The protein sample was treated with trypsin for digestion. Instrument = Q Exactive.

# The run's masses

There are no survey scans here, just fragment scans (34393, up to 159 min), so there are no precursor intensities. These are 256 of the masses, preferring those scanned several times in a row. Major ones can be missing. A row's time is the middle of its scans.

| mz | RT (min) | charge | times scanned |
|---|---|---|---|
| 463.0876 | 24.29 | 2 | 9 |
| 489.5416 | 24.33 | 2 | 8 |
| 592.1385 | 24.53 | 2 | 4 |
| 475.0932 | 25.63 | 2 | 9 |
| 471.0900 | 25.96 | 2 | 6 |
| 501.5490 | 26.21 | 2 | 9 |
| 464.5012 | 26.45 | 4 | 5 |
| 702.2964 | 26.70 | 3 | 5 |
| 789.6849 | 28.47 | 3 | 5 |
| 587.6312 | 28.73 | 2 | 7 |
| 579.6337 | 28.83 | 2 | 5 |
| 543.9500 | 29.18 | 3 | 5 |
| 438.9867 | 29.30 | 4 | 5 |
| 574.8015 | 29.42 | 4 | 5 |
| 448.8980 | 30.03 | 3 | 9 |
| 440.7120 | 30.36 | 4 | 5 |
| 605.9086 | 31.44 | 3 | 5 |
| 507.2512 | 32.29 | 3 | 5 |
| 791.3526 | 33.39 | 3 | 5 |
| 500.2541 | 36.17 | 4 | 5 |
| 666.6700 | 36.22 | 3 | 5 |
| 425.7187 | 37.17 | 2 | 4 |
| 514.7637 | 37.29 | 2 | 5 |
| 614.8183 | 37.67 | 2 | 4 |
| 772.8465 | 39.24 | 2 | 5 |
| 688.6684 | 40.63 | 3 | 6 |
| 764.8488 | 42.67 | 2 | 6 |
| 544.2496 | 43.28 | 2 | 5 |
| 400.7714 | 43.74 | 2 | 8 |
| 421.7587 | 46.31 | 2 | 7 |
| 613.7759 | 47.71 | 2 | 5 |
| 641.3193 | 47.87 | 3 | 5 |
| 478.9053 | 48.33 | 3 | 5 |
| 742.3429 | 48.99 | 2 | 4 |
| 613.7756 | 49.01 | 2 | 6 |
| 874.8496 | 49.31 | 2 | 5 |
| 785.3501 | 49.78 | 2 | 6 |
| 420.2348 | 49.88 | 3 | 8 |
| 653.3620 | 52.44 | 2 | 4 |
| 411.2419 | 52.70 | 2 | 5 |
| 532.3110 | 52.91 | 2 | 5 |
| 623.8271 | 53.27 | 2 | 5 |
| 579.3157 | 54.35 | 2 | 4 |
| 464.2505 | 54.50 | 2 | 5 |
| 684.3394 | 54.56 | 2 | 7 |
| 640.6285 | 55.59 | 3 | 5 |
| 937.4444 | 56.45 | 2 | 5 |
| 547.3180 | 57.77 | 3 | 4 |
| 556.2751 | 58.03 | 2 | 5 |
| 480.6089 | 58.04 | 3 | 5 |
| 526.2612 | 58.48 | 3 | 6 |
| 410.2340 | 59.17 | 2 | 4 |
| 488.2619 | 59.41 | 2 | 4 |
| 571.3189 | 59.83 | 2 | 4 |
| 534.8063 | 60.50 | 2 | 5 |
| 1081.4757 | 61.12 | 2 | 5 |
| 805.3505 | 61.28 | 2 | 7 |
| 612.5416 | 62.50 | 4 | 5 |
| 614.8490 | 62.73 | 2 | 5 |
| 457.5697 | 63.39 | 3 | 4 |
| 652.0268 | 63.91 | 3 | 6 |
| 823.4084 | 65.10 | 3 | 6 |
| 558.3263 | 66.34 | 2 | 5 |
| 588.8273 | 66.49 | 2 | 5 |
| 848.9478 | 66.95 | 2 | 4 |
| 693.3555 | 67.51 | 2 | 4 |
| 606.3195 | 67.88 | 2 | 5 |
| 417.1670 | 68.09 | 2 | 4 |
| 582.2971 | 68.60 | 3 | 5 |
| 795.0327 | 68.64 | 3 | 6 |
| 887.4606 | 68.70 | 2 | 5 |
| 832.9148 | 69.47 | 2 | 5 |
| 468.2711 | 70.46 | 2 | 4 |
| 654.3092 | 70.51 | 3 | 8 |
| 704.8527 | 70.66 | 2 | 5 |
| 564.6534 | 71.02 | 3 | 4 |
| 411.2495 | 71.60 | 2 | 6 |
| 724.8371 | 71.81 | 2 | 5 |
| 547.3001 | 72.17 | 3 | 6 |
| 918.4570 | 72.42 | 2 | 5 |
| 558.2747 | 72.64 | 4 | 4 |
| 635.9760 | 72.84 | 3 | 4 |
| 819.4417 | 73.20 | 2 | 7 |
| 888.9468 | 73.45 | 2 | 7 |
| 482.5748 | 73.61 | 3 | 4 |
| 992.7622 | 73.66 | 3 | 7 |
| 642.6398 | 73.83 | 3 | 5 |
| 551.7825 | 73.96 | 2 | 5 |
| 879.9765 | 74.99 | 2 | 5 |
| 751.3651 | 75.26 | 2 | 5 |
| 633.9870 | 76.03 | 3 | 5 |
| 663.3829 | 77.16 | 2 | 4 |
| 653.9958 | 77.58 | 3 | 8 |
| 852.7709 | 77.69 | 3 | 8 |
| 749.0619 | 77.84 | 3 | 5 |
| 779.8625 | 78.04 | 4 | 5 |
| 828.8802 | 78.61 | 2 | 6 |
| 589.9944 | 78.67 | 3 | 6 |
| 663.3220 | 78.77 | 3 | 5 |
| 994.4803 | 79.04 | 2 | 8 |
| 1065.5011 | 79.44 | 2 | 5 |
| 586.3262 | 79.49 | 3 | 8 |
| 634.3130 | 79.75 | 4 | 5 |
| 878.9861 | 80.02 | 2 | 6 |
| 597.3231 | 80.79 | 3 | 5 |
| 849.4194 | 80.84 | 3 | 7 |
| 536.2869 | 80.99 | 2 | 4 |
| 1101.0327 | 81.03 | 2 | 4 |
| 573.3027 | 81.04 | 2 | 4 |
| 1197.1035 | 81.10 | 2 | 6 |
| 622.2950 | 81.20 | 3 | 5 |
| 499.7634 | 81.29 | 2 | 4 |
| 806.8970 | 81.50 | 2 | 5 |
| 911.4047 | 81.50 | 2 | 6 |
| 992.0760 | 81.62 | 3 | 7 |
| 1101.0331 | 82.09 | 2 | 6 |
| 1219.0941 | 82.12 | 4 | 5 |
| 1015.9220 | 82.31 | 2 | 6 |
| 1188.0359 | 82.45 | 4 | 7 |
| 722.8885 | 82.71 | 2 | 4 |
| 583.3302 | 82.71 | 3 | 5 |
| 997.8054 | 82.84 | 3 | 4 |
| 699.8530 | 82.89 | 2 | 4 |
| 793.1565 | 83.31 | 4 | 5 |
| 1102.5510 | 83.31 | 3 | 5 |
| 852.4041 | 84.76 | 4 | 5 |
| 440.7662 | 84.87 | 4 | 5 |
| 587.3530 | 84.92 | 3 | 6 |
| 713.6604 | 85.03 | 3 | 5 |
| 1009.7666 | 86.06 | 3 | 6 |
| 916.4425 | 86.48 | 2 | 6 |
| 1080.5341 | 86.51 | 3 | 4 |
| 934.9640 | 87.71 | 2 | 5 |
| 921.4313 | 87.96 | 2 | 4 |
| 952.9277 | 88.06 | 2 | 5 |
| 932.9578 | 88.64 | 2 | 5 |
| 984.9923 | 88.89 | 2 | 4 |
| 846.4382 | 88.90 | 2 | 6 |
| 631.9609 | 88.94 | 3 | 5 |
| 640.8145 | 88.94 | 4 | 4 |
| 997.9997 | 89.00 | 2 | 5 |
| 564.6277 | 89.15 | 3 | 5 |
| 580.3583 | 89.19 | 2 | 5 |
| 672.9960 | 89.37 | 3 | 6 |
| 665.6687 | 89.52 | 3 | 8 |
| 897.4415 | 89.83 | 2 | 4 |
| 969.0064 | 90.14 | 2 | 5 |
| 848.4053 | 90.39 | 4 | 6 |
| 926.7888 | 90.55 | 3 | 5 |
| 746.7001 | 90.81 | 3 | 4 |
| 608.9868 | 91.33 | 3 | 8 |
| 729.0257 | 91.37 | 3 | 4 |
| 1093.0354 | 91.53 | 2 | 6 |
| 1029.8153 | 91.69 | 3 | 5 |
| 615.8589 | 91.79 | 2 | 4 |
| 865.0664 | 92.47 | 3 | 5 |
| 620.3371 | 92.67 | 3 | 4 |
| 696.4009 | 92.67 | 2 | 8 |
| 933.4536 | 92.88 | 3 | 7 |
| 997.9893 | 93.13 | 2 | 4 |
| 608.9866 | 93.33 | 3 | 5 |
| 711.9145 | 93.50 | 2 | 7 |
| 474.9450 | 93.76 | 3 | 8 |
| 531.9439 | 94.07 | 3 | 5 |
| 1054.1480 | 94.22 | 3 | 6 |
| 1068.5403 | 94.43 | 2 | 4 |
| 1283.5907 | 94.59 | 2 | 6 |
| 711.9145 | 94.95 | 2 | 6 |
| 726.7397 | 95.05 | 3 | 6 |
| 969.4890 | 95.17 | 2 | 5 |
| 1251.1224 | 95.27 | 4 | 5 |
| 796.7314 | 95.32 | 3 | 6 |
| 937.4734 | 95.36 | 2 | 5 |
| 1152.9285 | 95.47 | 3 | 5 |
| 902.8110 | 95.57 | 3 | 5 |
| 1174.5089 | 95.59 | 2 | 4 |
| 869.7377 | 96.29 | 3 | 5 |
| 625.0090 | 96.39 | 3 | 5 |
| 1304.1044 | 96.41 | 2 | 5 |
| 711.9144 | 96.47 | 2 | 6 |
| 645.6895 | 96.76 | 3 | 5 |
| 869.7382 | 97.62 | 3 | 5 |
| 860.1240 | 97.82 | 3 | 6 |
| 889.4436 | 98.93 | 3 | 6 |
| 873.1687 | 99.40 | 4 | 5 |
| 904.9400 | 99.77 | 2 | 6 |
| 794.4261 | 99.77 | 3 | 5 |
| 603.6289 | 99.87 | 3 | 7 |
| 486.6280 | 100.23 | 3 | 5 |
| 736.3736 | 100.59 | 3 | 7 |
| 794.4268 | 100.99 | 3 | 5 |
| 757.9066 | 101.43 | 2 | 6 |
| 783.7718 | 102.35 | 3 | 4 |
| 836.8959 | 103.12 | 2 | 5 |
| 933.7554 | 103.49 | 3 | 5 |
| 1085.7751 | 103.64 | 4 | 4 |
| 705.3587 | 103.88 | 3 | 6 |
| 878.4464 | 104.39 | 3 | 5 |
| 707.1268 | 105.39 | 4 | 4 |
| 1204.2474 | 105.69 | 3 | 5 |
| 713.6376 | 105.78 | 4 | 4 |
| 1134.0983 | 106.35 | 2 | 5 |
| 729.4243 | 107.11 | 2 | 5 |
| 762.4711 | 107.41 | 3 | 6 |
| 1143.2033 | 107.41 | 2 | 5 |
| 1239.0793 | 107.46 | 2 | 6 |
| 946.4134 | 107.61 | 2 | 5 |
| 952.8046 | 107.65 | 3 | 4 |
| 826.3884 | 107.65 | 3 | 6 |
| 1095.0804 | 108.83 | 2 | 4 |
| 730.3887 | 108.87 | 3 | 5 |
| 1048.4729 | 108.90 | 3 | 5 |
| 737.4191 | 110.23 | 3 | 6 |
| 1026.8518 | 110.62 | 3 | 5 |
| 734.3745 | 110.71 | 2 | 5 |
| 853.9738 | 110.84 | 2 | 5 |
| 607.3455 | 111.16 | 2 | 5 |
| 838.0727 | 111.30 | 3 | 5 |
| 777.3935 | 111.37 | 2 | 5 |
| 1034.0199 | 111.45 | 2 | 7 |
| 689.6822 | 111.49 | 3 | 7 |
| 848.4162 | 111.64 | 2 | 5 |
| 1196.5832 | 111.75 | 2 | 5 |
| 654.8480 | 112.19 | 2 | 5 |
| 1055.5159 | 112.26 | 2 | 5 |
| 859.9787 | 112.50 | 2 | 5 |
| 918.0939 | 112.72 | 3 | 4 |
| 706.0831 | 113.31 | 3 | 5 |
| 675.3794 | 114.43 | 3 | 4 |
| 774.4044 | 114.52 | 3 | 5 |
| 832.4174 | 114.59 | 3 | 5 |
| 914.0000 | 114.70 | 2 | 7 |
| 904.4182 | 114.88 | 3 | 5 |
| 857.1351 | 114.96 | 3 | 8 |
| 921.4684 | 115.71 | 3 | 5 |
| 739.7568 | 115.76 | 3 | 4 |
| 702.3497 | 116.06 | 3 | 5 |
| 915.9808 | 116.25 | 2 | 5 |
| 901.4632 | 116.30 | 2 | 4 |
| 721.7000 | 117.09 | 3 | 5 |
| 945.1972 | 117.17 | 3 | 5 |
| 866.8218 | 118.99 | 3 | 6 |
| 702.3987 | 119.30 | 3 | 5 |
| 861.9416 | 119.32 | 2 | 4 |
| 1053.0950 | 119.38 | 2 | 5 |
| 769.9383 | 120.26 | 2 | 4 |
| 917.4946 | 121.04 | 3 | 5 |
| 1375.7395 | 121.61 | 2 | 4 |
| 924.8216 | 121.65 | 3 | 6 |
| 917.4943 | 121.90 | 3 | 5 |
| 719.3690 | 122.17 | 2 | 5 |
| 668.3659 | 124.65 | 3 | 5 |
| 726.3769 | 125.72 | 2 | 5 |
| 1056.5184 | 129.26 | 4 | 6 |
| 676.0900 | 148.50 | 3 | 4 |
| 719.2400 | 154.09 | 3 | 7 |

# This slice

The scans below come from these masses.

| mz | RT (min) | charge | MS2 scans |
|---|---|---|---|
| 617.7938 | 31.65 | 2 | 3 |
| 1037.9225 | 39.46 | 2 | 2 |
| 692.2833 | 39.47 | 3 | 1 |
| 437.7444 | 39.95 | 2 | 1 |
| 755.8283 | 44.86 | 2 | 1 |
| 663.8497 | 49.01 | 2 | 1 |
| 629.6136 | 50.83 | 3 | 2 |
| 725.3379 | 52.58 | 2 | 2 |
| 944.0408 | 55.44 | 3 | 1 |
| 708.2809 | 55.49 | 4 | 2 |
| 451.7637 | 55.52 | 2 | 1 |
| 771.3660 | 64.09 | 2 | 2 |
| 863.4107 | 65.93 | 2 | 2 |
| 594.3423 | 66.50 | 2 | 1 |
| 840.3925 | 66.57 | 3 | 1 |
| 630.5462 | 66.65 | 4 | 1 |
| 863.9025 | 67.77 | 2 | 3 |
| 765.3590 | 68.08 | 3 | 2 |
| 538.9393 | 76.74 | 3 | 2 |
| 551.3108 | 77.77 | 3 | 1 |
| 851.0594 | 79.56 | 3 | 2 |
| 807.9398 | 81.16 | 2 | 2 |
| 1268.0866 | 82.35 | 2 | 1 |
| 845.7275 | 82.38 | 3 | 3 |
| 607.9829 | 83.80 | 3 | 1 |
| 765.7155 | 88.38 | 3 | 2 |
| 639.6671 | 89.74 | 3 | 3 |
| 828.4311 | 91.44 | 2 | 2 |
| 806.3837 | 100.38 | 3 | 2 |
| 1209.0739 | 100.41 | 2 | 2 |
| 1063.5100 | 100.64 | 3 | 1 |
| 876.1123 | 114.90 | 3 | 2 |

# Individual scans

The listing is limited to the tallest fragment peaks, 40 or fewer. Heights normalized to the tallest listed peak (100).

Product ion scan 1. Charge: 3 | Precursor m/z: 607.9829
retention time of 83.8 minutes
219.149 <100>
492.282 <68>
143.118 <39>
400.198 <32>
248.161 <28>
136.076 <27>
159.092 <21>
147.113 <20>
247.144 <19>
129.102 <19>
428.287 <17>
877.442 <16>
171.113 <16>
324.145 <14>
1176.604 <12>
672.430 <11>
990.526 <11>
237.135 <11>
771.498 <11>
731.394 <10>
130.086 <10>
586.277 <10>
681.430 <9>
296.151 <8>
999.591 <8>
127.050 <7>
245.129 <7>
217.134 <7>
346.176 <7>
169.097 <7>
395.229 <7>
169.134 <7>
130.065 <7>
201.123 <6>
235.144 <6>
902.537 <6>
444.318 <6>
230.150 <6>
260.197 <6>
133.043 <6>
Ions assigned: {"y1-H2O": 129.102, "y1-NH3": 130.086, "imm Y": 136.076, "internal IG-CO": 143.118, "y1": 147.113, "imm W": 159.092, "internal IG": 171.113, "internal PF-CO": 217.134, "a2": 219.149, "y2-H2O": 230.150, "internal VH": 237.135, "internal PF": 245.129, "b2": 247.144, "y2": 248.161, "internal HW-CO": 296.151, "internal HW": 324.145, "internal PFT": 346.176, "y3": 395.229, "internal YVH": 400.198, "y4": 492.282, "internal YVHW": 586.277, "y8": 877.442, "y9": 990.526, "y10": 1176.604}
Candidate: FVYVHWIGDNVPFTK
Estimated confidence: 0.99

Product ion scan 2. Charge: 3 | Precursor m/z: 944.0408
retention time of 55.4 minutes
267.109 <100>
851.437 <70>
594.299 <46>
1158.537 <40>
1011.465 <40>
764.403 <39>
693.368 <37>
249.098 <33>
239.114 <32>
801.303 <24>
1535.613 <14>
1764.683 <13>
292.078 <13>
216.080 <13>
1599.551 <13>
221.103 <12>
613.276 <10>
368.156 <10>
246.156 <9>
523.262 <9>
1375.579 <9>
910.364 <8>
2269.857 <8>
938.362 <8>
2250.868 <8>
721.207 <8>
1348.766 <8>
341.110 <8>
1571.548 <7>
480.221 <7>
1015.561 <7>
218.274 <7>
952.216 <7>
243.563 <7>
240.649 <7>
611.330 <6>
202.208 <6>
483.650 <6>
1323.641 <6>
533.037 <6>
Ions assigned: {"a2": 239.114, "y2": 246.156, "b2-H2O": 249.098, "b2": 267.109, "b3": 368.156, "y4": 523.262, "y5": 594.299, "y6": 693.368, "y7": 764.403, "b6": 801.303, "y8": 851.437, "a7": 910.364, "b7": 938.362, "y9": 1011.465, "y10": 1158.537, "y12": 1375.579, "y13": 1535.613, "y16": 1764.683}
Candidate: HETC(+57.02)LC(+57.02)HQGGDC(+57.02)GC(+57.02)FC(+57.02)SAVANYAR
Estimated confidence: 0.99

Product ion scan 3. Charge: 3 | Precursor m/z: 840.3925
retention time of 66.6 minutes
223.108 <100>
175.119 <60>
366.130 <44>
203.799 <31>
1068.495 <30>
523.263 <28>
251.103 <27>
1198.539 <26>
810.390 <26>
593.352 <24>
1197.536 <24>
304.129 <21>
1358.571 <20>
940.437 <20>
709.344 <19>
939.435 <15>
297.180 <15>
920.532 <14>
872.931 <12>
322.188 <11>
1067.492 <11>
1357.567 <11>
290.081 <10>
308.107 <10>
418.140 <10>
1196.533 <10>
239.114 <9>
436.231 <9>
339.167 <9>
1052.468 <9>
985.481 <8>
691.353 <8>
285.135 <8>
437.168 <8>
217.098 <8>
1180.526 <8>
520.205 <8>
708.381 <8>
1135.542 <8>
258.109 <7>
Ions assigned: {"y1": 175.119, "a2": 223.108, "internal TH": 239.114, "b2": 251.103, "internal HF": 285.135, "y4 2+": 297.180, "b3": 366.130, "b4": 437.168, "b5-H2O": 520.205, "y4": 593.352, "y5-NH3": 691.353, "y5": 708.381, "y7": 920.532}
Candidate: SYDATTHFQTTC(+57.02)ADIVDVYRR
Estimated confidence: 0.90

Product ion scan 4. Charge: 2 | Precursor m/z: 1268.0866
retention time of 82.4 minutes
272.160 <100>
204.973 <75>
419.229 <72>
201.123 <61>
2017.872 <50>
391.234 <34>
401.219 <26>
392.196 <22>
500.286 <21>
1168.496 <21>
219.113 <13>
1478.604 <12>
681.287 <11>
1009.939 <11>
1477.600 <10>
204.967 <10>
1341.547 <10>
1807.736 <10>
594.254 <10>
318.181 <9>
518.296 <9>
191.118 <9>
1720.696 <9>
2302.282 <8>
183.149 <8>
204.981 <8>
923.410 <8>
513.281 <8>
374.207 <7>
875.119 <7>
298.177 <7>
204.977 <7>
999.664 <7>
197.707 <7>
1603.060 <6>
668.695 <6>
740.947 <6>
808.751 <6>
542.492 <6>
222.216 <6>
Ions assigned: {"internal AF-CO": 191.118, "b2": 201.123, "internal AF": 219.113, "b3": 272.160, "internal PIS": 298.177, "internal VAF": 318.181, "a4": 391.234, "y3": 392.196, "b4-H2O": 401.219, "b4": 419.229, "b5-H2O": 500.286, "b5": 518.296, "y5": 594.254, "y6": 681.287, "y8": 923.410, "y10": 1168.496, "y13": 1477.600, "y13 isotope": 1478.604, "y15": 1720.696, "y16": 1807.736, "y18": 2017.872}
Candidate: TVAFVPISGWHGDNMLESSDNMK
Estimated confidence: 0.99

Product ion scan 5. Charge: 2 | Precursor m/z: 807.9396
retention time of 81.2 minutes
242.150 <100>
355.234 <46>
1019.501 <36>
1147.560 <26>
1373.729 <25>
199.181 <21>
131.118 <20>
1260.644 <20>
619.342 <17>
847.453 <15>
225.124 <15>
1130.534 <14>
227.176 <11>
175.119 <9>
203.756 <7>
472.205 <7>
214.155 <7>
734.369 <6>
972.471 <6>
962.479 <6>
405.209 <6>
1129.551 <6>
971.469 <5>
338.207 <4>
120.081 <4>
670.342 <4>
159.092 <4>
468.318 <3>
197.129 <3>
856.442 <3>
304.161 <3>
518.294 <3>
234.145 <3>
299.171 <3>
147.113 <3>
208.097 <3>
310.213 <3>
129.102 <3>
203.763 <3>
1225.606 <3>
Ions assigned: {"y1": 175.119, "internal LL-CO": 199.181, "a2": 214.155, "b2-NH3": 225.124, "internal LL": 227.176, "b2": 242.150, "internal LQG": 299.171, "y2": 304.161, "b3-NH3": 338.207, "b3": 355.234, "y3": 405.209, "b4": 468.318, "y4": 518.294, "y5": 619.342, "y6": 734.369, "y7": 847.453, "y8": 962.479, "y9": 1019.501, "y10-H2O": 1129.551, "y10-NH3": 1130.534, "y10": 1147.560, "y11": 1260.644, "y12": 1373.729}
Candidate: IQLLQGDLDTLTER
Estimated confidence: 0.99

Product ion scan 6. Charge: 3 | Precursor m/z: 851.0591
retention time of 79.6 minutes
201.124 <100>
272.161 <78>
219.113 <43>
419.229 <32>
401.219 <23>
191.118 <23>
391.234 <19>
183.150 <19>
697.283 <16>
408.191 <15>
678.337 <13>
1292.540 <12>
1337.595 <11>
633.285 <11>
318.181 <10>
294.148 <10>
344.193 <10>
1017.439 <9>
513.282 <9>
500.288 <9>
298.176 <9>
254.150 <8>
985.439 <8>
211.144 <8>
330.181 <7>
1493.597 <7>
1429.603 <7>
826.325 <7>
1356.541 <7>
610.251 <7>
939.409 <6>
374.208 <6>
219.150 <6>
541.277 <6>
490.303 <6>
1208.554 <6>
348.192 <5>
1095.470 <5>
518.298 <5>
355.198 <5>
Against scan 4, this peptide measures about 16.00 Da heavier. The peaks in common include scan 4's b2, b3, b4 and b5. Moved by the same mass: scan 4's y3 to 408.191, y5 to 610.251, y6 to 697.283, y8 to 939.409, y13 to 1493.597.
Ions assigned: {"internal PI-CO": 183.150, "internal AF-CO": 191.118, "b2": 201.124, "internal PI": 211.144, "internal AF": 219.113, "b3-H2O": 254.150, "b3": 272.161, "y2": 294.148, "internal PIS": 298.176, "internal VAF": 318.181, "y3-CH4SO": 344.193, "internal PISG": 355.198, "a4": 391.234, "b4-H2O": 401.219, "y3": 408.191, "b4": 419.229, "a5": 490.303, "b5-H2O": 500.288, "b5": 518.298, "internal PISGW": 541.277, "y5": 610.251, "y6-CH4SO": 633.285, "internal PISGWH": 678.337, "y6": 697.283, "y7": 826.325, "y8": 939.409, "y18-CH4SO 2+": 985.439, "y18 2+": 1017.439, "y12-CH4SO": 1292.540, "y12": 1356.541, "y13-CH4SO": 1429.603, "y13": 1493.597}
Candidate: TVAFVPISGWHGDNMLESSDNM(+15.99)K
Estimated confidence: 0.99

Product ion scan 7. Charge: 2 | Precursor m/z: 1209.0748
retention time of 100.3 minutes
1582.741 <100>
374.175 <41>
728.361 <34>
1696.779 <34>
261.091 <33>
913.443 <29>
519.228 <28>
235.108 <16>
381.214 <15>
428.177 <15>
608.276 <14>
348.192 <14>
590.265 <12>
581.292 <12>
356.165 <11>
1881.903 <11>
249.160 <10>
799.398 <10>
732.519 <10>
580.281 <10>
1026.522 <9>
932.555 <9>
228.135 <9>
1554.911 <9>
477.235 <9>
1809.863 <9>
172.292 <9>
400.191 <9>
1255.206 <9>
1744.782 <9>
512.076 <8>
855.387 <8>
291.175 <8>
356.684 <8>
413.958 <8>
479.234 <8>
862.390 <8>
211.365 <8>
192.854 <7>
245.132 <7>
Ions assigned: {"internal LN": 228.135, "internal YA": 235.108, "internal ML": 245.132, "b2": 261.091, "internal LYA": 348.192, "b3-H2O": 356.165, "b3": 374.175, "y3": 381.214, "internal PSQD": 428.177, "internal MLYA": 479.234, "b4-H2O": 519.228, "a5": 580.281, "y5": 581.292, "b5-H2O": 590.265, "b5": 608.276, "y6": 728.361, "y7": 799.398, "y8": 913.443, "y9": 1026.522, "y14": 1582.741, "y15": 1696.779, "y16": 1809.863}
Candidate: EMLYALNPSQDEINAFAQ(+0.98)SFK
Estimated confidence: 0.98

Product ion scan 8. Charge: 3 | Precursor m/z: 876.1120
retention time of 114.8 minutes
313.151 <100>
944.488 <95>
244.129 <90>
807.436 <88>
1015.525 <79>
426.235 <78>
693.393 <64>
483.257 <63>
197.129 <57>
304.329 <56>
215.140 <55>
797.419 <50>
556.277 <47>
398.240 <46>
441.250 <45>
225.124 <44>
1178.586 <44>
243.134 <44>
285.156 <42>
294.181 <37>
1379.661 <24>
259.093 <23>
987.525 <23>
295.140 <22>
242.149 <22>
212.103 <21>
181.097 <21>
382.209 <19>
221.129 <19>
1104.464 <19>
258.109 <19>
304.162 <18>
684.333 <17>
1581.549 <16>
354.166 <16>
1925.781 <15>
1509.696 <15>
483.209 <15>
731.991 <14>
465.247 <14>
Ions assigned: {"internal TI-H2O": 197.129, "internal NP": 212.103, "internal TI": 215.140, "y3 2+": 221.129, "internal IE-H2O": 225.124, "internal LQ": 242.149, "internal IE": 243.134, "a4": 285.156, "y2": 294.181, "b4-H2O": 295.140, "b4": 313.151, "internal GPIN": 382.209, "a5": 398.240, "b5": 426.235, "y3": 441.250, "b6-H2O": 465.247, "b6": 483.257, "y4": 556.277, "y5": 684.333, "b8": 693.393, "y6": 797.419, "b9": 807.436, "y7": 944.488, "b11-H2O": 987.525, "y8": 1015.525, "y9": 1178.586, "y11": 1379.661}
Candidate: PSGALGPINPTIESNYAFLQDFFK
Estimated confidence: 0.99

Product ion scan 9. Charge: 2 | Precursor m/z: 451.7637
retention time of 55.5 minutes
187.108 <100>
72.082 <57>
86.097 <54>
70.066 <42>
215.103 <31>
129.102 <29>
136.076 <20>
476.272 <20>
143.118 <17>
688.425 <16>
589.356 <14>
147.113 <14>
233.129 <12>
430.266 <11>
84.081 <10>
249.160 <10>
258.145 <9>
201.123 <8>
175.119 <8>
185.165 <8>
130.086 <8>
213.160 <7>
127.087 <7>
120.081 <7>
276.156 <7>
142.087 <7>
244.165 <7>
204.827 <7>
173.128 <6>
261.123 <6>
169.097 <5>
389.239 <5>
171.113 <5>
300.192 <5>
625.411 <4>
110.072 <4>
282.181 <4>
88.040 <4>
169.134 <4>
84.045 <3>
Ions assigned: {"imm V": 72.082, "imm E-H2O": 84.045, "imm K-NH3": 84.081, "imm L/I": 86.097, "a1": 88.040, "y1-H2O": 129.102, "y1-NH3": 130.086, "y1": 147.113, "internal IS-CO": 173.128, "internal VI-CO": 185.165, "a2": 187.108, "internal IS": 201.123, "internal VI": 213.160, "b2": 215.103, "y2-H2O": 258.145, "y2": 276.156, "internal VIS-H2O": 282.181, "internal VIS": 300.192, "y3": 389.239, "y4": 476.272, "y5": 589.356, "y6": 688.425}
Candidate: DVVISLEK
Estimated confidence: 0.99

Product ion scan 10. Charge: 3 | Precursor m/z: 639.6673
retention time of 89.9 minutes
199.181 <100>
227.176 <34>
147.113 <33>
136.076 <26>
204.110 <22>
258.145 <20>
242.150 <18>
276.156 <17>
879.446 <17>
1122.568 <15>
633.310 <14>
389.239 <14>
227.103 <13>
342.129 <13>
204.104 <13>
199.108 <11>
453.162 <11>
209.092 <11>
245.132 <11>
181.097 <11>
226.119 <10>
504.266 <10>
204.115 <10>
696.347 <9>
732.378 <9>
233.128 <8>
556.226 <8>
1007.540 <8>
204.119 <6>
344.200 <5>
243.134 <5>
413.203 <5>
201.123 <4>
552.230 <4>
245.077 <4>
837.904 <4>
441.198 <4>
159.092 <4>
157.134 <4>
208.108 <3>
Ions assigned: {"y1": 147.113, "internal PE-CO": 199.108, "a2": 199.181, "internal PE-H2O": 209.092, "internal QP": 226.119, "internal PE": 227.103, "b2": 227.176, "internal LQ": 242.150, "internal IE": 243.134, "internal ED": 245.077, "y2-H2O": 258.145, "y2": 276.156, "internal PED": 342.129, "y3": 389.239, "internal PEDV": 441.198, "y4": 504.266, "internal PEDVD": 556.226, "y5": 633.310, "y6": 732.378, "y7": 879.446, "y8": 1007.540, "y9": 1122.568}
Candidate: ILQPEDVDKFVEDIEK
Estimated confidence: 0.99

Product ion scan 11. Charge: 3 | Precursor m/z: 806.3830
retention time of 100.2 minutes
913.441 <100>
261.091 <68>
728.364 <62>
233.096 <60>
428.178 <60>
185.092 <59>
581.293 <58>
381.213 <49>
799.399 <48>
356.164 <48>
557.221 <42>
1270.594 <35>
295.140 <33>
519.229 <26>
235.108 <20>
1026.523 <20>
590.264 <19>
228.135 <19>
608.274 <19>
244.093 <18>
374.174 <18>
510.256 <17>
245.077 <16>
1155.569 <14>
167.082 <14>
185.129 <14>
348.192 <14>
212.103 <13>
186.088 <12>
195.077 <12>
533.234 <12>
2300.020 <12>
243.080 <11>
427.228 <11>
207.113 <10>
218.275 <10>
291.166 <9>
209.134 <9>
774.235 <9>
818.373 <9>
The same neutral mass as scan 7, at another charge and at about the same time. The peaks in common include that scan's b3, b5, y3, y5, y6, y7, y8 and y9.
Ions assigned: {"internal PS-H2O": 167.082, "internal PS": 185.092, "internal AL": 185.129, "internal NA": 186.088, "internal YA-CO": 207.113, "internal NP": 212.103, "internal LN": 228.135, "a2": 233.096, "internal YA": 235.108, "b2-H2O": 243.080, "internal QD": 244.093, "internal DE": 245.077, "b2": 261.091, "internal LYA": 348.192, "b3-H2O": 356.164, "b3": 374.174, "y3": 381.213, "internal PSQD": 428.178, "y4": 510.256, "b4-H2O": 519.229, "internal PSQDE": 557.221, "y5": 581.293, "b5-H2O": 590.264, "b5": 608.274, "y6": 728.364, "y7": 799.399, "b7-NH3": 818.373, "y8": 913.441, "y9": 1026.523, "y10": 1155.569, "y11": 1270.594}
Candidate: EMLYALNPSQDEINAFAQ(+0.98)SFK
Estimated confidence: 0.99

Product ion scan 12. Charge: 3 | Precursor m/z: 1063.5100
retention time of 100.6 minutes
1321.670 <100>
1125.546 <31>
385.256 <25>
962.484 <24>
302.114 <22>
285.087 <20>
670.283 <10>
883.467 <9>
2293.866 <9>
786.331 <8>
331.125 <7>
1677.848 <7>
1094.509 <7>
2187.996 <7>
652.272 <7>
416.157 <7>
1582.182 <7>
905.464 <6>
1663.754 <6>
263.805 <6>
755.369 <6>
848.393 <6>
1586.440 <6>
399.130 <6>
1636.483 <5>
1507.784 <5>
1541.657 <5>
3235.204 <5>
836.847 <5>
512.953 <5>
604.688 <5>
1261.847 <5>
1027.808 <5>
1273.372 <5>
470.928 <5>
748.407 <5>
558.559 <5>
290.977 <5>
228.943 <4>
Ions assigned: {"internal WD": 302.114, "internal DNT": 331.125, "y3": 385.256, "internal WDN": 416.157, "b6-NH3": 670.283, "y7": 905.464, "y8": 962.484, "y9": 1125.546, "y11": 1321.670, "y15": 1677.848}
Candidate: GLWDNTLTVFC(+57.02)SDNGGKPVYGGYNWPLR with an M+2 precursor
Estimated confidence: 0.45
Other possibilities: GLWDNTLTVFC(+57.02)SDN(+0.98)GGKPVYGGYNWPLR with an M+1 precursor (confidence 0.15); something else (confidence 0.40)
Deamidation and a 13C precursor both add about 1 Da.

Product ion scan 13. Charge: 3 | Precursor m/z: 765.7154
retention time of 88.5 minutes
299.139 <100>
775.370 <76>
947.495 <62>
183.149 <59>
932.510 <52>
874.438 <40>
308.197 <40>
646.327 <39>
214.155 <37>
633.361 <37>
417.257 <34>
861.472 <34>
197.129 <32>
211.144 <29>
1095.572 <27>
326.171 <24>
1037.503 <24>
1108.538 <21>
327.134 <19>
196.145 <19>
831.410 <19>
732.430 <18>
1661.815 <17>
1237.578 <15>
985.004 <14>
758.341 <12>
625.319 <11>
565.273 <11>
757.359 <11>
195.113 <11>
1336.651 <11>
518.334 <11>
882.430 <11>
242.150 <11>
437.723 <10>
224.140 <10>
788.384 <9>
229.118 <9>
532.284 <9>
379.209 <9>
Ions assigned: {"internal PL-CO": 183.149, "internal PP": 195.113, "internal PL": 211.144, "internal ID": 229.118, "a2": 299.139, "internal PPL": 308.197, "internal PID": 326.171, "b2": 327.134, "y3": 417.257, "y7 2+": 437.723, "internal PPLPI": 518.334, "y4": 532.284, "internal PIDVEA": 625.319, "internal PPLPID": 633.361, "y5": 646.327, "y6-H2O": 757.359, "y6-NH3": 758.341, "y6": 775.370, "y14 2+": 831.410, "y7": 874.438, "y17 2+": 985.004, "y8": 1037.503, "y9": 1108.538, "y10": 1237.578, "y11": 1336.651, "y14": 1661.815}
Candidate: YYPPLPIDVEAYVENDNRK
Estimated confidence: 0.99

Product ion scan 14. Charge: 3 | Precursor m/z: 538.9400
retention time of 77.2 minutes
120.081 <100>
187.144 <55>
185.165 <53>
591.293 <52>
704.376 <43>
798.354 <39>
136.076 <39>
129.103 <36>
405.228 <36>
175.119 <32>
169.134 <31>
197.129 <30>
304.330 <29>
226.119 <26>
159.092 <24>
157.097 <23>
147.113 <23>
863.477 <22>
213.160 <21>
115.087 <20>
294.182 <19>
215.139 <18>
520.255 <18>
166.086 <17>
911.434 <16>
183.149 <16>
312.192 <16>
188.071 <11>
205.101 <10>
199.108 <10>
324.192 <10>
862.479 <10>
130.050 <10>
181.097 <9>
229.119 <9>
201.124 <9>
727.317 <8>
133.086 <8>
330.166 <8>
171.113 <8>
Ions assigned: {"imm F": 120.081, "y1": 175.119, "y3": 405.228, "y4": 520.255, "y5": 591.293, "y6": 704.376, "b6": 727.317, "b7": 798.354, "b8": 911.434}
Candidate: AEQHFNALLADMVR
Estimated confidence: 0.99

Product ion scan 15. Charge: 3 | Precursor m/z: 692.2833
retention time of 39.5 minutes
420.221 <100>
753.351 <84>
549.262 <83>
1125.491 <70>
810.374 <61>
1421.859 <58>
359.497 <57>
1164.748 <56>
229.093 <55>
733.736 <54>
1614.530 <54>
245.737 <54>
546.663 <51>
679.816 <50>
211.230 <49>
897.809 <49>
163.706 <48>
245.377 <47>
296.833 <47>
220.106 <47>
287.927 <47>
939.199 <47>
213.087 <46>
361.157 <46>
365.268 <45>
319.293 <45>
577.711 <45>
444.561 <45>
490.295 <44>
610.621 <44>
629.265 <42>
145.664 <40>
Ions assigned: {"internal GGGG": 229.093, "y4": 420.221, "y5": 549.262, "y7": 753.351, "y8": 810.374, "y13": 1125.491}
Candidate: GAEEGDNNYSGGGGGGFETSGR
Estimated confidence: 0.60
Other possibilities: something else (confidence 0.40)

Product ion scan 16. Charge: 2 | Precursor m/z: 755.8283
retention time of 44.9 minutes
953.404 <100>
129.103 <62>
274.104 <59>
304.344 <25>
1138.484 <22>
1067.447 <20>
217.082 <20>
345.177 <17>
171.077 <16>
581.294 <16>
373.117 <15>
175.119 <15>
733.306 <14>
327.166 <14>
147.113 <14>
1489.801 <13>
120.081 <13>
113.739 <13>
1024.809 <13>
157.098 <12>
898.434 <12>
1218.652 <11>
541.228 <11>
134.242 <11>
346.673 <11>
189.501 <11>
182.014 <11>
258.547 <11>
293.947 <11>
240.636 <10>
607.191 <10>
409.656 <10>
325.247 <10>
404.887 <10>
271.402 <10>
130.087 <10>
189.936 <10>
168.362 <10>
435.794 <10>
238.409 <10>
Ions assigned: {"imm F": 120.081, "y1-H2O": 129.103, "y1-NH3": 130.087, "y1": 147.113, "internal GV": 157.098, "b2": 217.082, "b3": 274.104, "internal PC(+57.02)D": 373.117, "b6-NH3": 541.228, "y5": 581.294, "y8": 953.404, "y9": 1067.447, "y10": 1138.484}
Candidate: TDGVANPC(+57.02)DTEGFK
Estimated confidence: 0.99

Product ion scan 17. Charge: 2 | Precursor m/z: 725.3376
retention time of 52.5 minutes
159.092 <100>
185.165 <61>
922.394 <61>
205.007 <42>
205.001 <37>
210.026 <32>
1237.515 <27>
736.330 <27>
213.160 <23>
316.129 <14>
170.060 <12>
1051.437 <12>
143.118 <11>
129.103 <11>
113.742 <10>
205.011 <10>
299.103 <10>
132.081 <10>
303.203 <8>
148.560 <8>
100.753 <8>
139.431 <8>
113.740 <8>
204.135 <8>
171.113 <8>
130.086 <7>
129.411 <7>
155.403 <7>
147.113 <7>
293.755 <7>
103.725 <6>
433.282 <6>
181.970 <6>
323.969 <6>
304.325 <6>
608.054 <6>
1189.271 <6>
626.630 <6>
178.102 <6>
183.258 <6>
Ions assigned: {"y1-H2O": 129.103, "y1-NH3": 130.086, "y1": 147.113, "imm W": 159.092, "a2": 185.165, "y2": 204.135, "b2": 213.160, "y3": 303.203, "internal WE": 316.129, "y7": 736.330, "y9": 922.394, "y10": 1051.437, "y11": 1237.515}
Candidate: IVWEGEGC(+57.02)SEVGK
Estimated confidence: 0.99

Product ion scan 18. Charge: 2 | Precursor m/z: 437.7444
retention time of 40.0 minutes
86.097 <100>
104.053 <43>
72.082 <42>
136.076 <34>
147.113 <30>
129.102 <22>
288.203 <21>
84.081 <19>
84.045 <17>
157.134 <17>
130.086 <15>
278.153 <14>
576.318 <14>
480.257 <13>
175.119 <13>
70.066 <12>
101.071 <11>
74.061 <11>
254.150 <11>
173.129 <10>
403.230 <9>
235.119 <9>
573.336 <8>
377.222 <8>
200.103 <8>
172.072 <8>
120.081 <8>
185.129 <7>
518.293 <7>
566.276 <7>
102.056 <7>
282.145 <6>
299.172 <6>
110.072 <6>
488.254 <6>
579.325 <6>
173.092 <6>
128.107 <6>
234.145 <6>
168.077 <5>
Ions assigned: {"imm V": 72.082, "imm Q-NH3": 84.045, "imm K-NH3": 84.081, "imm L/I": 86.097, "a1": 101.071, "imm M": 104.053, "y1-H2O": 129.102, "y1-NH3": 130.086, "y1": 147.113, "internal IA-CO": 157.134, "b2-H2O": 168.077, "internal IA": 185.129, "internal AQ": 200.103, "y2": 278.153, "b3-NH3": 282.145, "b3": 299.172, "y3": 377.222, "b5-H2O": 480.257, "y4-NH3": 488.254, "y5": 576.318, "b6-H2O": 579.325}
Candidate: QGIAQVMK
Estimated confidence: 0.99

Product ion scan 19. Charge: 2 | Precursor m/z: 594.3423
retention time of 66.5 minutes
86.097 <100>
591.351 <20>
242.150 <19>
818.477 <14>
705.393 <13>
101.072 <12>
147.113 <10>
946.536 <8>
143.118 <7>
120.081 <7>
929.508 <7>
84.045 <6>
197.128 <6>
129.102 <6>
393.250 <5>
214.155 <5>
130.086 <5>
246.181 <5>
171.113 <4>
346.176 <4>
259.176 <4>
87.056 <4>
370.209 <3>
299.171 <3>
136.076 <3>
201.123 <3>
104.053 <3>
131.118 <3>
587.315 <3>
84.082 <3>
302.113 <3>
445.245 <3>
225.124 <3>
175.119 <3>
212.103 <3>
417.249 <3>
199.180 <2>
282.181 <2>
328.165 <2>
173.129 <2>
Ions assigned: {"imm Q-NH3": 84.045, "imm K-NH3": 84.082, "imm L/I": 86.097, "imm N": 87.056, "a2": 101.072, "imm F": 120.081, "y1-H2O": 129.102, "y1-NH3": 130.086, "internal GI-CO": 143.118, "y1": 147.113, "internal GI": 171.113, "internal NP": 212.103, "a3": 214.155, "b3": 242.150, "y2": 246.181, "internal GIQ": 299.171, "internal PTF-H2O": 328.165, "internal PTF": 346.176, "b4": 370.209, "y3": 393.250, "internal PTFV": 445.245, "y5": 591.351, "y6": 705.393, "y7": 818.477, "y8-NH3": 929.508, "y8": 946.536}
Candidate: AGIQLNPTFVK
Estimated confidence: 0.99

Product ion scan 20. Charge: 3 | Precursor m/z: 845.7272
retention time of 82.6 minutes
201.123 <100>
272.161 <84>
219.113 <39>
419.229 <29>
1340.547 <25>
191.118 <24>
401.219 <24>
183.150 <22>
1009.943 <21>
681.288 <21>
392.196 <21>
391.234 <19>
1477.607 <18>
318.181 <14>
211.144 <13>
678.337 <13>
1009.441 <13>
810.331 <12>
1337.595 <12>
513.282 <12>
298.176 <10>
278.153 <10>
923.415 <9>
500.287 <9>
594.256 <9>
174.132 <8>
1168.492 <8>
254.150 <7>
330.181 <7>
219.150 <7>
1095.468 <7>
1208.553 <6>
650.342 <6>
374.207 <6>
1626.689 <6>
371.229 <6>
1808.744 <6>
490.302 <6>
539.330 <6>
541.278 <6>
Same neutral mass as scan 4, at another charge and at about the same time. The peaks in common include that scan's b3, b4, y3, y5, y6, y8, y10 and y13.
Ions assigned: {"internal PI-CO": 183.150, "internal AF-CO": 191.118, "b2": 201.123, "internal PI": 211.144, "internal AF": 219.113, "b3-H2O": 254.150, "b3": 272.161, "y2": 278.153, "internal PIS": 298.176, "internal VAF": 318.181, "a4": 391.234, "y3": 392.196, "b4-H2O": 401.219, "b4": 419.229, "b5-H2O": 500.287, "internal PISGW": 541.278, "y5": 594.256, "internal PISGWH": 678.337, "y6": 681.288, "y7": 810.331, "y8": 923.415, "y18 2+": 1009.441, "y18 2+ isotope": 1009.943, "y10": 1168.492, "y22-H2O 2+": 1208.553, "y12": 1340.547, "y13": 1477.607}
Candidate: TVAFVPISGWHGDNMLESSDNMK
Estimated confidence: 0.99

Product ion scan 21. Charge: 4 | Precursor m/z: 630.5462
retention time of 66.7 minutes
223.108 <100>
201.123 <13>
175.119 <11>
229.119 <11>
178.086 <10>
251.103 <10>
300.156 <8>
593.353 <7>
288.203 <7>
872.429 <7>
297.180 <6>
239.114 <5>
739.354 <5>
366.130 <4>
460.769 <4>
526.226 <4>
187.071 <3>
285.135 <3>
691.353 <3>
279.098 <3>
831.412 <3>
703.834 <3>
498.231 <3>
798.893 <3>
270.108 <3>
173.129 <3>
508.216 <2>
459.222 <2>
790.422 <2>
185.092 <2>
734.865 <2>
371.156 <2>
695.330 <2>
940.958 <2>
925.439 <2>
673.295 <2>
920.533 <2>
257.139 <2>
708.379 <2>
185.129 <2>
Same neutral mass as scan 3, in a different charge state and at about the same time. The peaks in common include that scan's b2, b3, y1, y4, y4 2+, y5 and y7.
Ions assigned: {"y1": 175.119, "internal DA": 187.071, "internal DI-CO": 201.123, "a2": 223.108, "internal DI": 229.119, "internal TH": 239.114, "b2": 251.103, "internal HF-CO": 257.139, "internal YD": 279.098, "internal HF": 285.135, "y4 2+": 297.180, "internal ADI": 300.156, "b3": 366.130, "y7 2+": 460.769, "b9 2+": 526.226, "y4": 593.353, "y5-NH3": 691.353, "y5": 708.379, "y12 2+": 734.865, "y6-NH3": 790.422, "y13 2+": 798.893, "y14 2+": 872.429, "y7": 920.533, "y15 2+": 940.958}
Candidate: SYDATTHFQTTC(+57.02)ADIVDVYRR
Estimated confidence: 0.99

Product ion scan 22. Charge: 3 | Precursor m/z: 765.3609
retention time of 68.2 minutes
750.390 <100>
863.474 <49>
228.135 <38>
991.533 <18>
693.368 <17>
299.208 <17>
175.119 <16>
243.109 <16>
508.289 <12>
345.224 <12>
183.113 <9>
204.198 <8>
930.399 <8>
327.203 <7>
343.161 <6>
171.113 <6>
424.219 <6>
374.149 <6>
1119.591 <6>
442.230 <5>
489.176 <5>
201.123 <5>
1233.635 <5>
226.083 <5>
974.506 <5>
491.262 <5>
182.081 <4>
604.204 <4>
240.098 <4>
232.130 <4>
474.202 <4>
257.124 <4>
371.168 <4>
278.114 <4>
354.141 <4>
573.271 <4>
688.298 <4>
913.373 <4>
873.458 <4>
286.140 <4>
Ions assigned: {"internal AV": 171.113, "y1": 175.119, "b3": 228.135, "internal NQ": 243.109, "internal QQ": 257.124, "internal AVD": 286.140, "a4": 299.208, "b4": 327.203, "internal GAVD": 343.161, "y3": 345.224, "internal NQQ": 371.168, "internal NQM": 374.149, "b5-H2O": 424.219, "b5": 442.230, "internal MDNQ": 489.176, "y4-NH3": 491.262, "y4": 508.289, "b6": 573.271, "b7": 688.298, "y6": 693.368, "y7": 750.390, "y8": 863.474, "b9-NH3": 913.373, "b9": 930.399, "y9-NH3": 974.506, "y9": 991.533, "y10": 1119.591, "y11": 1233.635}
Candidate: VGAVDMDNQMNQQLGGQYGIR
Estimated confidence: 0.99

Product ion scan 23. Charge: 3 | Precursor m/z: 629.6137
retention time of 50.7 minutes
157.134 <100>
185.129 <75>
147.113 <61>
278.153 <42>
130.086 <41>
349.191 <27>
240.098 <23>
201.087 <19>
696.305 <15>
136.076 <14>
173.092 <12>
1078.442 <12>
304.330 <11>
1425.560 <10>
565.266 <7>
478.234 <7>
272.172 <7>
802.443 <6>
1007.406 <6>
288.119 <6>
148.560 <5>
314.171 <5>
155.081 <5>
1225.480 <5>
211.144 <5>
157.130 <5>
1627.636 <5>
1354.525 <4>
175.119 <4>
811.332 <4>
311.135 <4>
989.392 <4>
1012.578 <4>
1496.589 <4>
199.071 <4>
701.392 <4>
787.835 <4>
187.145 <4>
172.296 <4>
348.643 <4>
Ions assigned: {"y1-NH3": 130.086, "imm Y": 136.076, "y1": 147.113, "a2": 157.134, "internal AE-CO": 173.092, "b2": 185.129, "internal AE": 201.087, "y2": 278.153, "internal SEA": 288.119, "b3": 314.171, "y3": 349.191, "y4": 478.234, "y5": 565.266, "y6": 696.305, "y7": 811.332}
Candidate: LAEQAERYDDMSEAMK
Estimated confidence: 0.99

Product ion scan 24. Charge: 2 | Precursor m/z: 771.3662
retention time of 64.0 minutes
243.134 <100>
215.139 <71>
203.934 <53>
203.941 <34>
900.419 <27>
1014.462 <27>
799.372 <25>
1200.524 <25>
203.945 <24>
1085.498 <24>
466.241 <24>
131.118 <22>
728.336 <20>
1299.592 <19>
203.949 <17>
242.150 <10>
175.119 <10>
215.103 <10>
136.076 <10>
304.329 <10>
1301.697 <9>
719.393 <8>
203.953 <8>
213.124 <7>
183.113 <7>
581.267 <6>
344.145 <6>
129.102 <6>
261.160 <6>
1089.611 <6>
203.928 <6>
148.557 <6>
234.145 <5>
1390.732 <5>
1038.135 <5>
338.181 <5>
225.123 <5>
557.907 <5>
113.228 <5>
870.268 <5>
Ions assigned: {"imm Y": 136.076, "y1": 175.119, "internal VD": 215.103, "a2": 215.139, "b2-H2O": 225.123, "b2": 243.134, "y2": 338.181, "internal EVD": 344.145, "y3": 466.241, "y4": 581.267, "y5": 728.336, "y6": 799.372, "y7": 900.419, "y8": 1014.462, "y9": 1085.498, "y10": 1200.524, "y11": 1299.592}
Candidate: LEVDANTAFDQYR
Estimated confidence: 0.99

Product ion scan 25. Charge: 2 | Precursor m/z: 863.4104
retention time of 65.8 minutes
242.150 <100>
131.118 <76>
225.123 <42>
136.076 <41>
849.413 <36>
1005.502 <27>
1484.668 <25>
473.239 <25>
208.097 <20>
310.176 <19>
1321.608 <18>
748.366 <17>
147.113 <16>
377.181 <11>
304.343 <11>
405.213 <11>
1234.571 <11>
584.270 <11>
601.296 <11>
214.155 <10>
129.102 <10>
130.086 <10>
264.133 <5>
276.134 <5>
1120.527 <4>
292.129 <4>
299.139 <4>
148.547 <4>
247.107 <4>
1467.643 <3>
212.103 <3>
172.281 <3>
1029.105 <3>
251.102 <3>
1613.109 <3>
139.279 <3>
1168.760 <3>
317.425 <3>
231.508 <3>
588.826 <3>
Ions assigned: {"y1-H2O": 129.102, "y1-NH3": 130.086, "imm Y": 136.076, "y1": 147.113, "a2": 214.155, "b2-NH3": 225.123, "b2": 242.150, "internal YS": 251.102, "internal QY-CO": 264.133, "internal FQ": 276.134, "internal QY": 292.129, "y2": 310.176, "internal TFQ": 377.181, "b3": 405.213, "y3": 473.239, "y4-NH3": 584.270, "y4": 601.296, "y5": 748.366, "y6": 849.413, "y8": 1005.502, "y9": 1120.527, "y10": 1234.571, "y11": 1321.608, "y12-NH3": 1467.643, "y12": 1484.668}
Candidate: LQYSNDGVTFQYYK
Estimated confidence: 0.99

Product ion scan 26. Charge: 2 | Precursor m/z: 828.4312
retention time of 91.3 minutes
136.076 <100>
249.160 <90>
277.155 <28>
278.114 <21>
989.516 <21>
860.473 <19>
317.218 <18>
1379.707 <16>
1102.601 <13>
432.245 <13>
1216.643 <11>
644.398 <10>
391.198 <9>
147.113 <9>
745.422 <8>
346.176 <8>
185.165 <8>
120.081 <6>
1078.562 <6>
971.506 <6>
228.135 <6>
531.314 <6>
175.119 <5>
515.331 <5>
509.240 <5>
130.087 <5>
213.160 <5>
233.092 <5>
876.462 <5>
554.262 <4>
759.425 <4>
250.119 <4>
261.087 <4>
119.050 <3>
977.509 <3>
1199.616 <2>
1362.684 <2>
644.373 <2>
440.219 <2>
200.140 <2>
Ions assigned: {"y1-NH3": 130.087, "imm Y": 136.076, "y1": 147.113, "internal LV-CO": 185.165, "internal NL-CO": 200.140, "internal LV": 213.160, "internal NL": 228.135, "a2": 249.160, "internal YN-CO": 250.119, "b2": 277.155, "internal YN": 278.114, "y3": 317.218, "internal IYN": 391.198, "y4": 432.245, "b3": 440.219, "y5": 531.314, "b4": 554.262, "y6": 644.398, "y7": 759.425, "y8": 860.473, "y9-H2O": 971.506, "y9": 989.516, "y10": 1102.601, "y11-NH3": 1199.616, "y11": 1216.643, "y12-NH3": 1362.684, "y12": 1379.707}
Candidate: YIYNLETDLVDGLK
Estimated confidence: 0.99

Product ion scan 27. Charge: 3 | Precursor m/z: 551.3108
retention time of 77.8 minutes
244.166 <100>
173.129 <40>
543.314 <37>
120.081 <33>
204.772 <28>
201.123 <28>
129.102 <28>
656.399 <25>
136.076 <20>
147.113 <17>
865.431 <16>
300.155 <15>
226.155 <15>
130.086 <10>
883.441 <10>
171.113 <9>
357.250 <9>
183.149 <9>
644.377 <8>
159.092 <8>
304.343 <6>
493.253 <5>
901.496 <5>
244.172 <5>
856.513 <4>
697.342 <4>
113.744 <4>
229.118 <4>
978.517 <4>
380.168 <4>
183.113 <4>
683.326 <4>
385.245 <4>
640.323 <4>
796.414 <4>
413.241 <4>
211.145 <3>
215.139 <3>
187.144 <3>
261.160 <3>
Ions assigned: {"imm F": 120.081, "y1-H2O": 129.102, "y1-NH3": 130.086, "y1": 147.113, "internal LG": 171.113, "internal SI-CO": 173.129, "internal SI-H2O": 183.113, "internal IP-CO": 183.149, "internal SI": 201.123, "internal IP": 211.145, "y2-H2O": 226.155, "y2": 244.166, "internal LGE": 300.155, "y3": 357.250, "internal NQH": 380.168, "y7 2+": 385.245, "internal ILGE": 413.241, "b4": 493.253, "y5": 543.314, "b5": 640.323, "y6": 656.399, "b6": 697.342, "b7": 796.414, "y8": 856.513, "b8-H2O": 865.431, "b8": 883.441, "b9-H2O": 978.517}
Candidate: INQHFGVSILGEIPK
Estimated confidence: 0.99

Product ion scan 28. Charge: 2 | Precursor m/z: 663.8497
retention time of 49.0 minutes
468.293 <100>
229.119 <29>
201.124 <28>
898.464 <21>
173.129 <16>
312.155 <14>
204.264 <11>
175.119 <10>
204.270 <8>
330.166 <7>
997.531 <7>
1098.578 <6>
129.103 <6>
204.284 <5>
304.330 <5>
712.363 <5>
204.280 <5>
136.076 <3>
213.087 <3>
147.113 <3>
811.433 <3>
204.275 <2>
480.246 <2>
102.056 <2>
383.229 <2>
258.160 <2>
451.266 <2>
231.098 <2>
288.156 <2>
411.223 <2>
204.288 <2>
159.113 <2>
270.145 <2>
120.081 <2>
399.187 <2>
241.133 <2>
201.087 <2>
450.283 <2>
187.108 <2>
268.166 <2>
Ions assigned: {"imm E": 102.056, "internal VS-CO": 159.113, "y1": 175.119, "internal VS": 187.108, "a2": 201.124, "internal DP": 213.087, "b2": 229.119, "internal ET": 231.098, "internal TVS-H2O": 270.145, "internal TVS": 288.156, "b3-H2O": 312.155, "b3": 330.166, "b4-H2O": 411.223, "y4-H2O": 450.283, "y4-NH3": 451.266, "y4": 468.293, "y6": 712.363, "y7": 811.433, "y8": 898.464, "y9": 997.531, "y10": 1098.578}
Candidate: VETVSVEDPPVR
Estimated confidence: 0.99

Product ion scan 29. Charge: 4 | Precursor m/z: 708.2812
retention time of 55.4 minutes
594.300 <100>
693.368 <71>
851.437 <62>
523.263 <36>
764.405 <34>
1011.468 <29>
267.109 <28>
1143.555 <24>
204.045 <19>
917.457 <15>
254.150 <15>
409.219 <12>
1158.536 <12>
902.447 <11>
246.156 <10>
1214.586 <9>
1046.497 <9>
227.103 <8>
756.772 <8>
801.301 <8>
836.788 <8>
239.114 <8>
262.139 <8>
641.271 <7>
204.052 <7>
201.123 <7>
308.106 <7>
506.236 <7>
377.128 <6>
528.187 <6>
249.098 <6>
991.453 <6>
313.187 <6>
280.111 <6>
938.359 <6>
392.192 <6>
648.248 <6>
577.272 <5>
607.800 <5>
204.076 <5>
The same neutral mass as scan 2, in a different charge state and at about the same time. Recurring here: scan 2's y2, y4, y5, y6, y7, y8, y9 and y10.
Ions assigned: {"a2": 239.114, "y2": 246.156, "b2-H2O": 249.098, "b2": 267.109, "internal C(+57.02)F-CO": 280.111, "internal C(+57.02)F": 308.106, "y3-NH3": 392.192, "y3": 409.219, "y9 2+": 506.236, "y4": 523.263, "b4": 528.187, "y5-NH3": 577.272, "y5": 594.300, "b5": 641.271, "b11 2+": 648.248, "y6": 693.368, "b13 2+": 756.772, "y7": 764.405, "b6": 801.301, "b14 2+": 836.788, "y8": 851.437, "b7": 938.359, "y9": 1011.468, "y10": 1158.536}
Candidate: HETC(+57.02)LC(+57.02)HQGGDC(+57.02)GC(+57.02)FC(+57.02)SAVANYAR
Estimated confidence: 0.99
Probable co-eluting peptide: VTAPEGLQDEIDK (2+, m/z 707.86): b2 201.123, y2 262.139, y8 917.457, y9 1046.497, y10 1143.555, y11 1214.586

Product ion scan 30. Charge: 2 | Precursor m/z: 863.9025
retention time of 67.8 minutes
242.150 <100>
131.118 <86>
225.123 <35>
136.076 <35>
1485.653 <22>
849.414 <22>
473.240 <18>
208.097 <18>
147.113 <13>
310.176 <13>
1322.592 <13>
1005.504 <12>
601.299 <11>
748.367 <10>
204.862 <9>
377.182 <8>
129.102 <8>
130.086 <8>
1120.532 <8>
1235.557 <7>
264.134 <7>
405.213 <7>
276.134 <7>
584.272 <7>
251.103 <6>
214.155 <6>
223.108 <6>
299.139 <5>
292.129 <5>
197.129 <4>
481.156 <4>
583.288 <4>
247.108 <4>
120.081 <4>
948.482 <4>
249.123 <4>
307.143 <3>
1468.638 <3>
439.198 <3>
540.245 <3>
Against scan 25, this peptide measures about 0.98 Da heavier. The peaks in common include scan 25's y1, y2, y3, y4, y5, y6, y8 and y9. Shifted by that mass: that scan's y10 to 1235.557, y11 to 1322.592, y12 to 1485.653.
Ions assigned: {"imm F": 120.081, "y1-H2O": 129.102, "y1-NH3": 130.086, "imm Y": 136.076, "y1": 147.113, "a2": 214.155, "internal YS-CO": 223.108, "b2-NH3": 225.123, "b2": 242.150, "internal TF": 249.123, "internal YS": 251.103, "internal QY-CO": 264.134, "internal FQ": 276.134, "internal QY": 292.129, "y2": 310.176, "internal TFQ": 377.182, "b3": 405.213, "internal FQY": 439.198, "y3": 473.240, "internal YSN(+0.98)D": 481.156, "internal TFQY": 540.245, "y4-H2O": 583.288, "y4-NH3": 584.272, "y4": 601.299, "y5": 748.367, "y6": 849.414, "y7": 948.482, "y8": 1005.504, "y9": 1120.532, "y10": 1235.557, "y11": 1322.592, "y12-NH3": 1468.638, "y12": 1485.653}
Candidate: LQYSN(+0.98)DGVTFQYYK
Estimated confidence: 0.99

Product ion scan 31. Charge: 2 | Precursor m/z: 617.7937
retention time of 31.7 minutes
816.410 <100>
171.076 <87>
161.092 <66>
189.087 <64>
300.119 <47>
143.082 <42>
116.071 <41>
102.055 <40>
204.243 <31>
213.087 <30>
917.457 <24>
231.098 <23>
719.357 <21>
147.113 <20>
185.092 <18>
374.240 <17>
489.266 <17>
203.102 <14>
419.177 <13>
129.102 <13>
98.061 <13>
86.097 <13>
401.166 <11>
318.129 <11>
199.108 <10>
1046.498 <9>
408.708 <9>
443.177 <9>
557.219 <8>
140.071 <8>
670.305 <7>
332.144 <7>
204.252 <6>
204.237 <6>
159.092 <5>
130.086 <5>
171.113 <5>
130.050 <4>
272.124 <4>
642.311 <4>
Ions assigned: {"imm L/I": 86.097, "imm E": 102.055, "y1-H2O": 129.102, "y1-NH3": 130.086, "y1": 147.113, "a2": 161.092, "b2-H2O": 171.076, "internal TP-CO": 171.113, "b2": 189.087, "internal TP": 199.108, "internal TE-CO": 203.102, "internal TE-H2O": 213.087, "internal TE": 231.098, "b3-H2O": 300.119, "b3": 318.129, "internal TET": 332.144, "y3": 374.240, "b4-H2O": 401.166, "y7 2+": 408.708, "b4": 419.177, "internal PTED": 443.177, "y4": 489.266, "internal PTEDN": 557.219, "internal PTEDNL": 670.305, "y6": 719.357, "y7": 816.410, "y8": 917.457, "y9": 1046.498}
Candidate: STETPTEDNLK
Estimated confidence: 0.99

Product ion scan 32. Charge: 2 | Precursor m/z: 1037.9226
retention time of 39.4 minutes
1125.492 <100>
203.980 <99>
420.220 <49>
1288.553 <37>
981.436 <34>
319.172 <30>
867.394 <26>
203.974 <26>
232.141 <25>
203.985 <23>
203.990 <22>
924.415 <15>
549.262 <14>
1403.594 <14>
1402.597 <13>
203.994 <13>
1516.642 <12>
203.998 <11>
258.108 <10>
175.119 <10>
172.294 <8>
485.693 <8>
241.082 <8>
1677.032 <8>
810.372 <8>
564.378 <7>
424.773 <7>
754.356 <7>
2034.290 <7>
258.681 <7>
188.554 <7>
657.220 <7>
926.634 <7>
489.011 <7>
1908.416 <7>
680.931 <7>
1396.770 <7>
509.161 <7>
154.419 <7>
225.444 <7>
Ions assigned: {"y1": 175.119, "y2": 232.141, "b3": 258.108, "y3": 319.172, "y4": 420.220, "y5": 549.262, "y8": 810.372, "y9": 867.394, "y10": 924.415, "y11": 981.436, "y13": 1125.492, "y14": 1288.553, "y15": 1402.597, "y15 isotope": 1403.594, "y16": 1516.642}
Candidate: GAEEGDNNYSGGGGGGFETSGR
Estimated confidence: 0.99

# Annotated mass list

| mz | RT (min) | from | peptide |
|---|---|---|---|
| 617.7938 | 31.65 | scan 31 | STETPTEDNLK |
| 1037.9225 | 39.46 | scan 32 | GAEEGDNNYSGGGGGGFETSGR |
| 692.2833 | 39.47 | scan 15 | GAEEGDNNYSGGGGGGFETSGR (uncertain) |
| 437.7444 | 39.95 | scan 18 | QGIAQVMK |
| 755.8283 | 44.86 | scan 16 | TDGVANPC(+57.02)DTEGFK |
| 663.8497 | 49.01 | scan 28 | VETVSVEDPPVR |
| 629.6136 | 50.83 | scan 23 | LAEQAERYDDMSEAMK |
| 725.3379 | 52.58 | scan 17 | IVWEGEGC(+57.02)SEVGK |
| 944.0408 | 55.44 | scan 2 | HETC(+57.02)LC(+57.02)HQGGDC(+57.02)GC(+57.02)FC(+57.02)SAVANYAR |
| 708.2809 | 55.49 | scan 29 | HETC(+57.02)LC(+57.02)HQGGDC(+57.02)GC(+57.02)FC(+57.02)SAVANYAR |
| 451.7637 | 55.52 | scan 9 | DVVISLEK |
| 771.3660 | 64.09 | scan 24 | LEVDANTAFDQYR |
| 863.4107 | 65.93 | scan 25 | LQYSNDGVTFQYYK |
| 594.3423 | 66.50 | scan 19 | AGIQLNPTFVK |
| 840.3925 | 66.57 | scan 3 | SYDATTHFQTTC(+57.02)ADIVDVYRR |
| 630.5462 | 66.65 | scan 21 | SYDATTHFQTTC(+57.02)ADIVDVYRR |
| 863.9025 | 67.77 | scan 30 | LQYSN(+0.98)DGVTFQYYK |
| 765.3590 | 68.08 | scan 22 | VGAVDMDNQMNQQLGGQYGIR |
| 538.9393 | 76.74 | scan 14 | AEQHFNALLADMVR |
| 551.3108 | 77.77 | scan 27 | INQHFGVSILGEIPK |
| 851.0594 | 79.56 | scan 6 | TVAFVPISGWHGDNMLESSDNM(+15.99)K |
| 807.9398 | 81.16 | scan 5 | IQLLQGDLDTLTER |
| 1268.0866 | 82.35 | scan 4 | TVAFVPISGWHGDNMLESSDNMK |
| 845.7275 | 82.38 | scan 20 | TVAFVPISGWHGDNMLESSDNMK |
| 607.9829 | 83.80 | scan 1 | FVYVHWIGDNVPFTK |
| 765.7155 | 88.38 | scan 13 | YYPPLPIDVEAYVENDNRK |
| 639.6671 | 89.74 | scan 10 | ILQPEDVDKFVEDIEK |
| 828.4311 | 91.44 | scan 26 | YIYNLETDLVDGLK |
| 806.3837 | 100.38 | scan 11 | EMLYALNPSQDEINAFAQ(+0.98)SFK |
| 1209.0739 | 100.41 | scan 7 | EMLYALNPSQDEINAFAQ(+0.98)SFK |
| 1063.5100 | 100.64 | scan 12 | GLWDNTLTVFC(+57.02)SDNGGKPVYGGYNWPLR with an M+2 precursor (only a guess) |
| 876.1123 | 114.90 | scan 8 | PSGALGPINPTIESNYAFLQDFFK |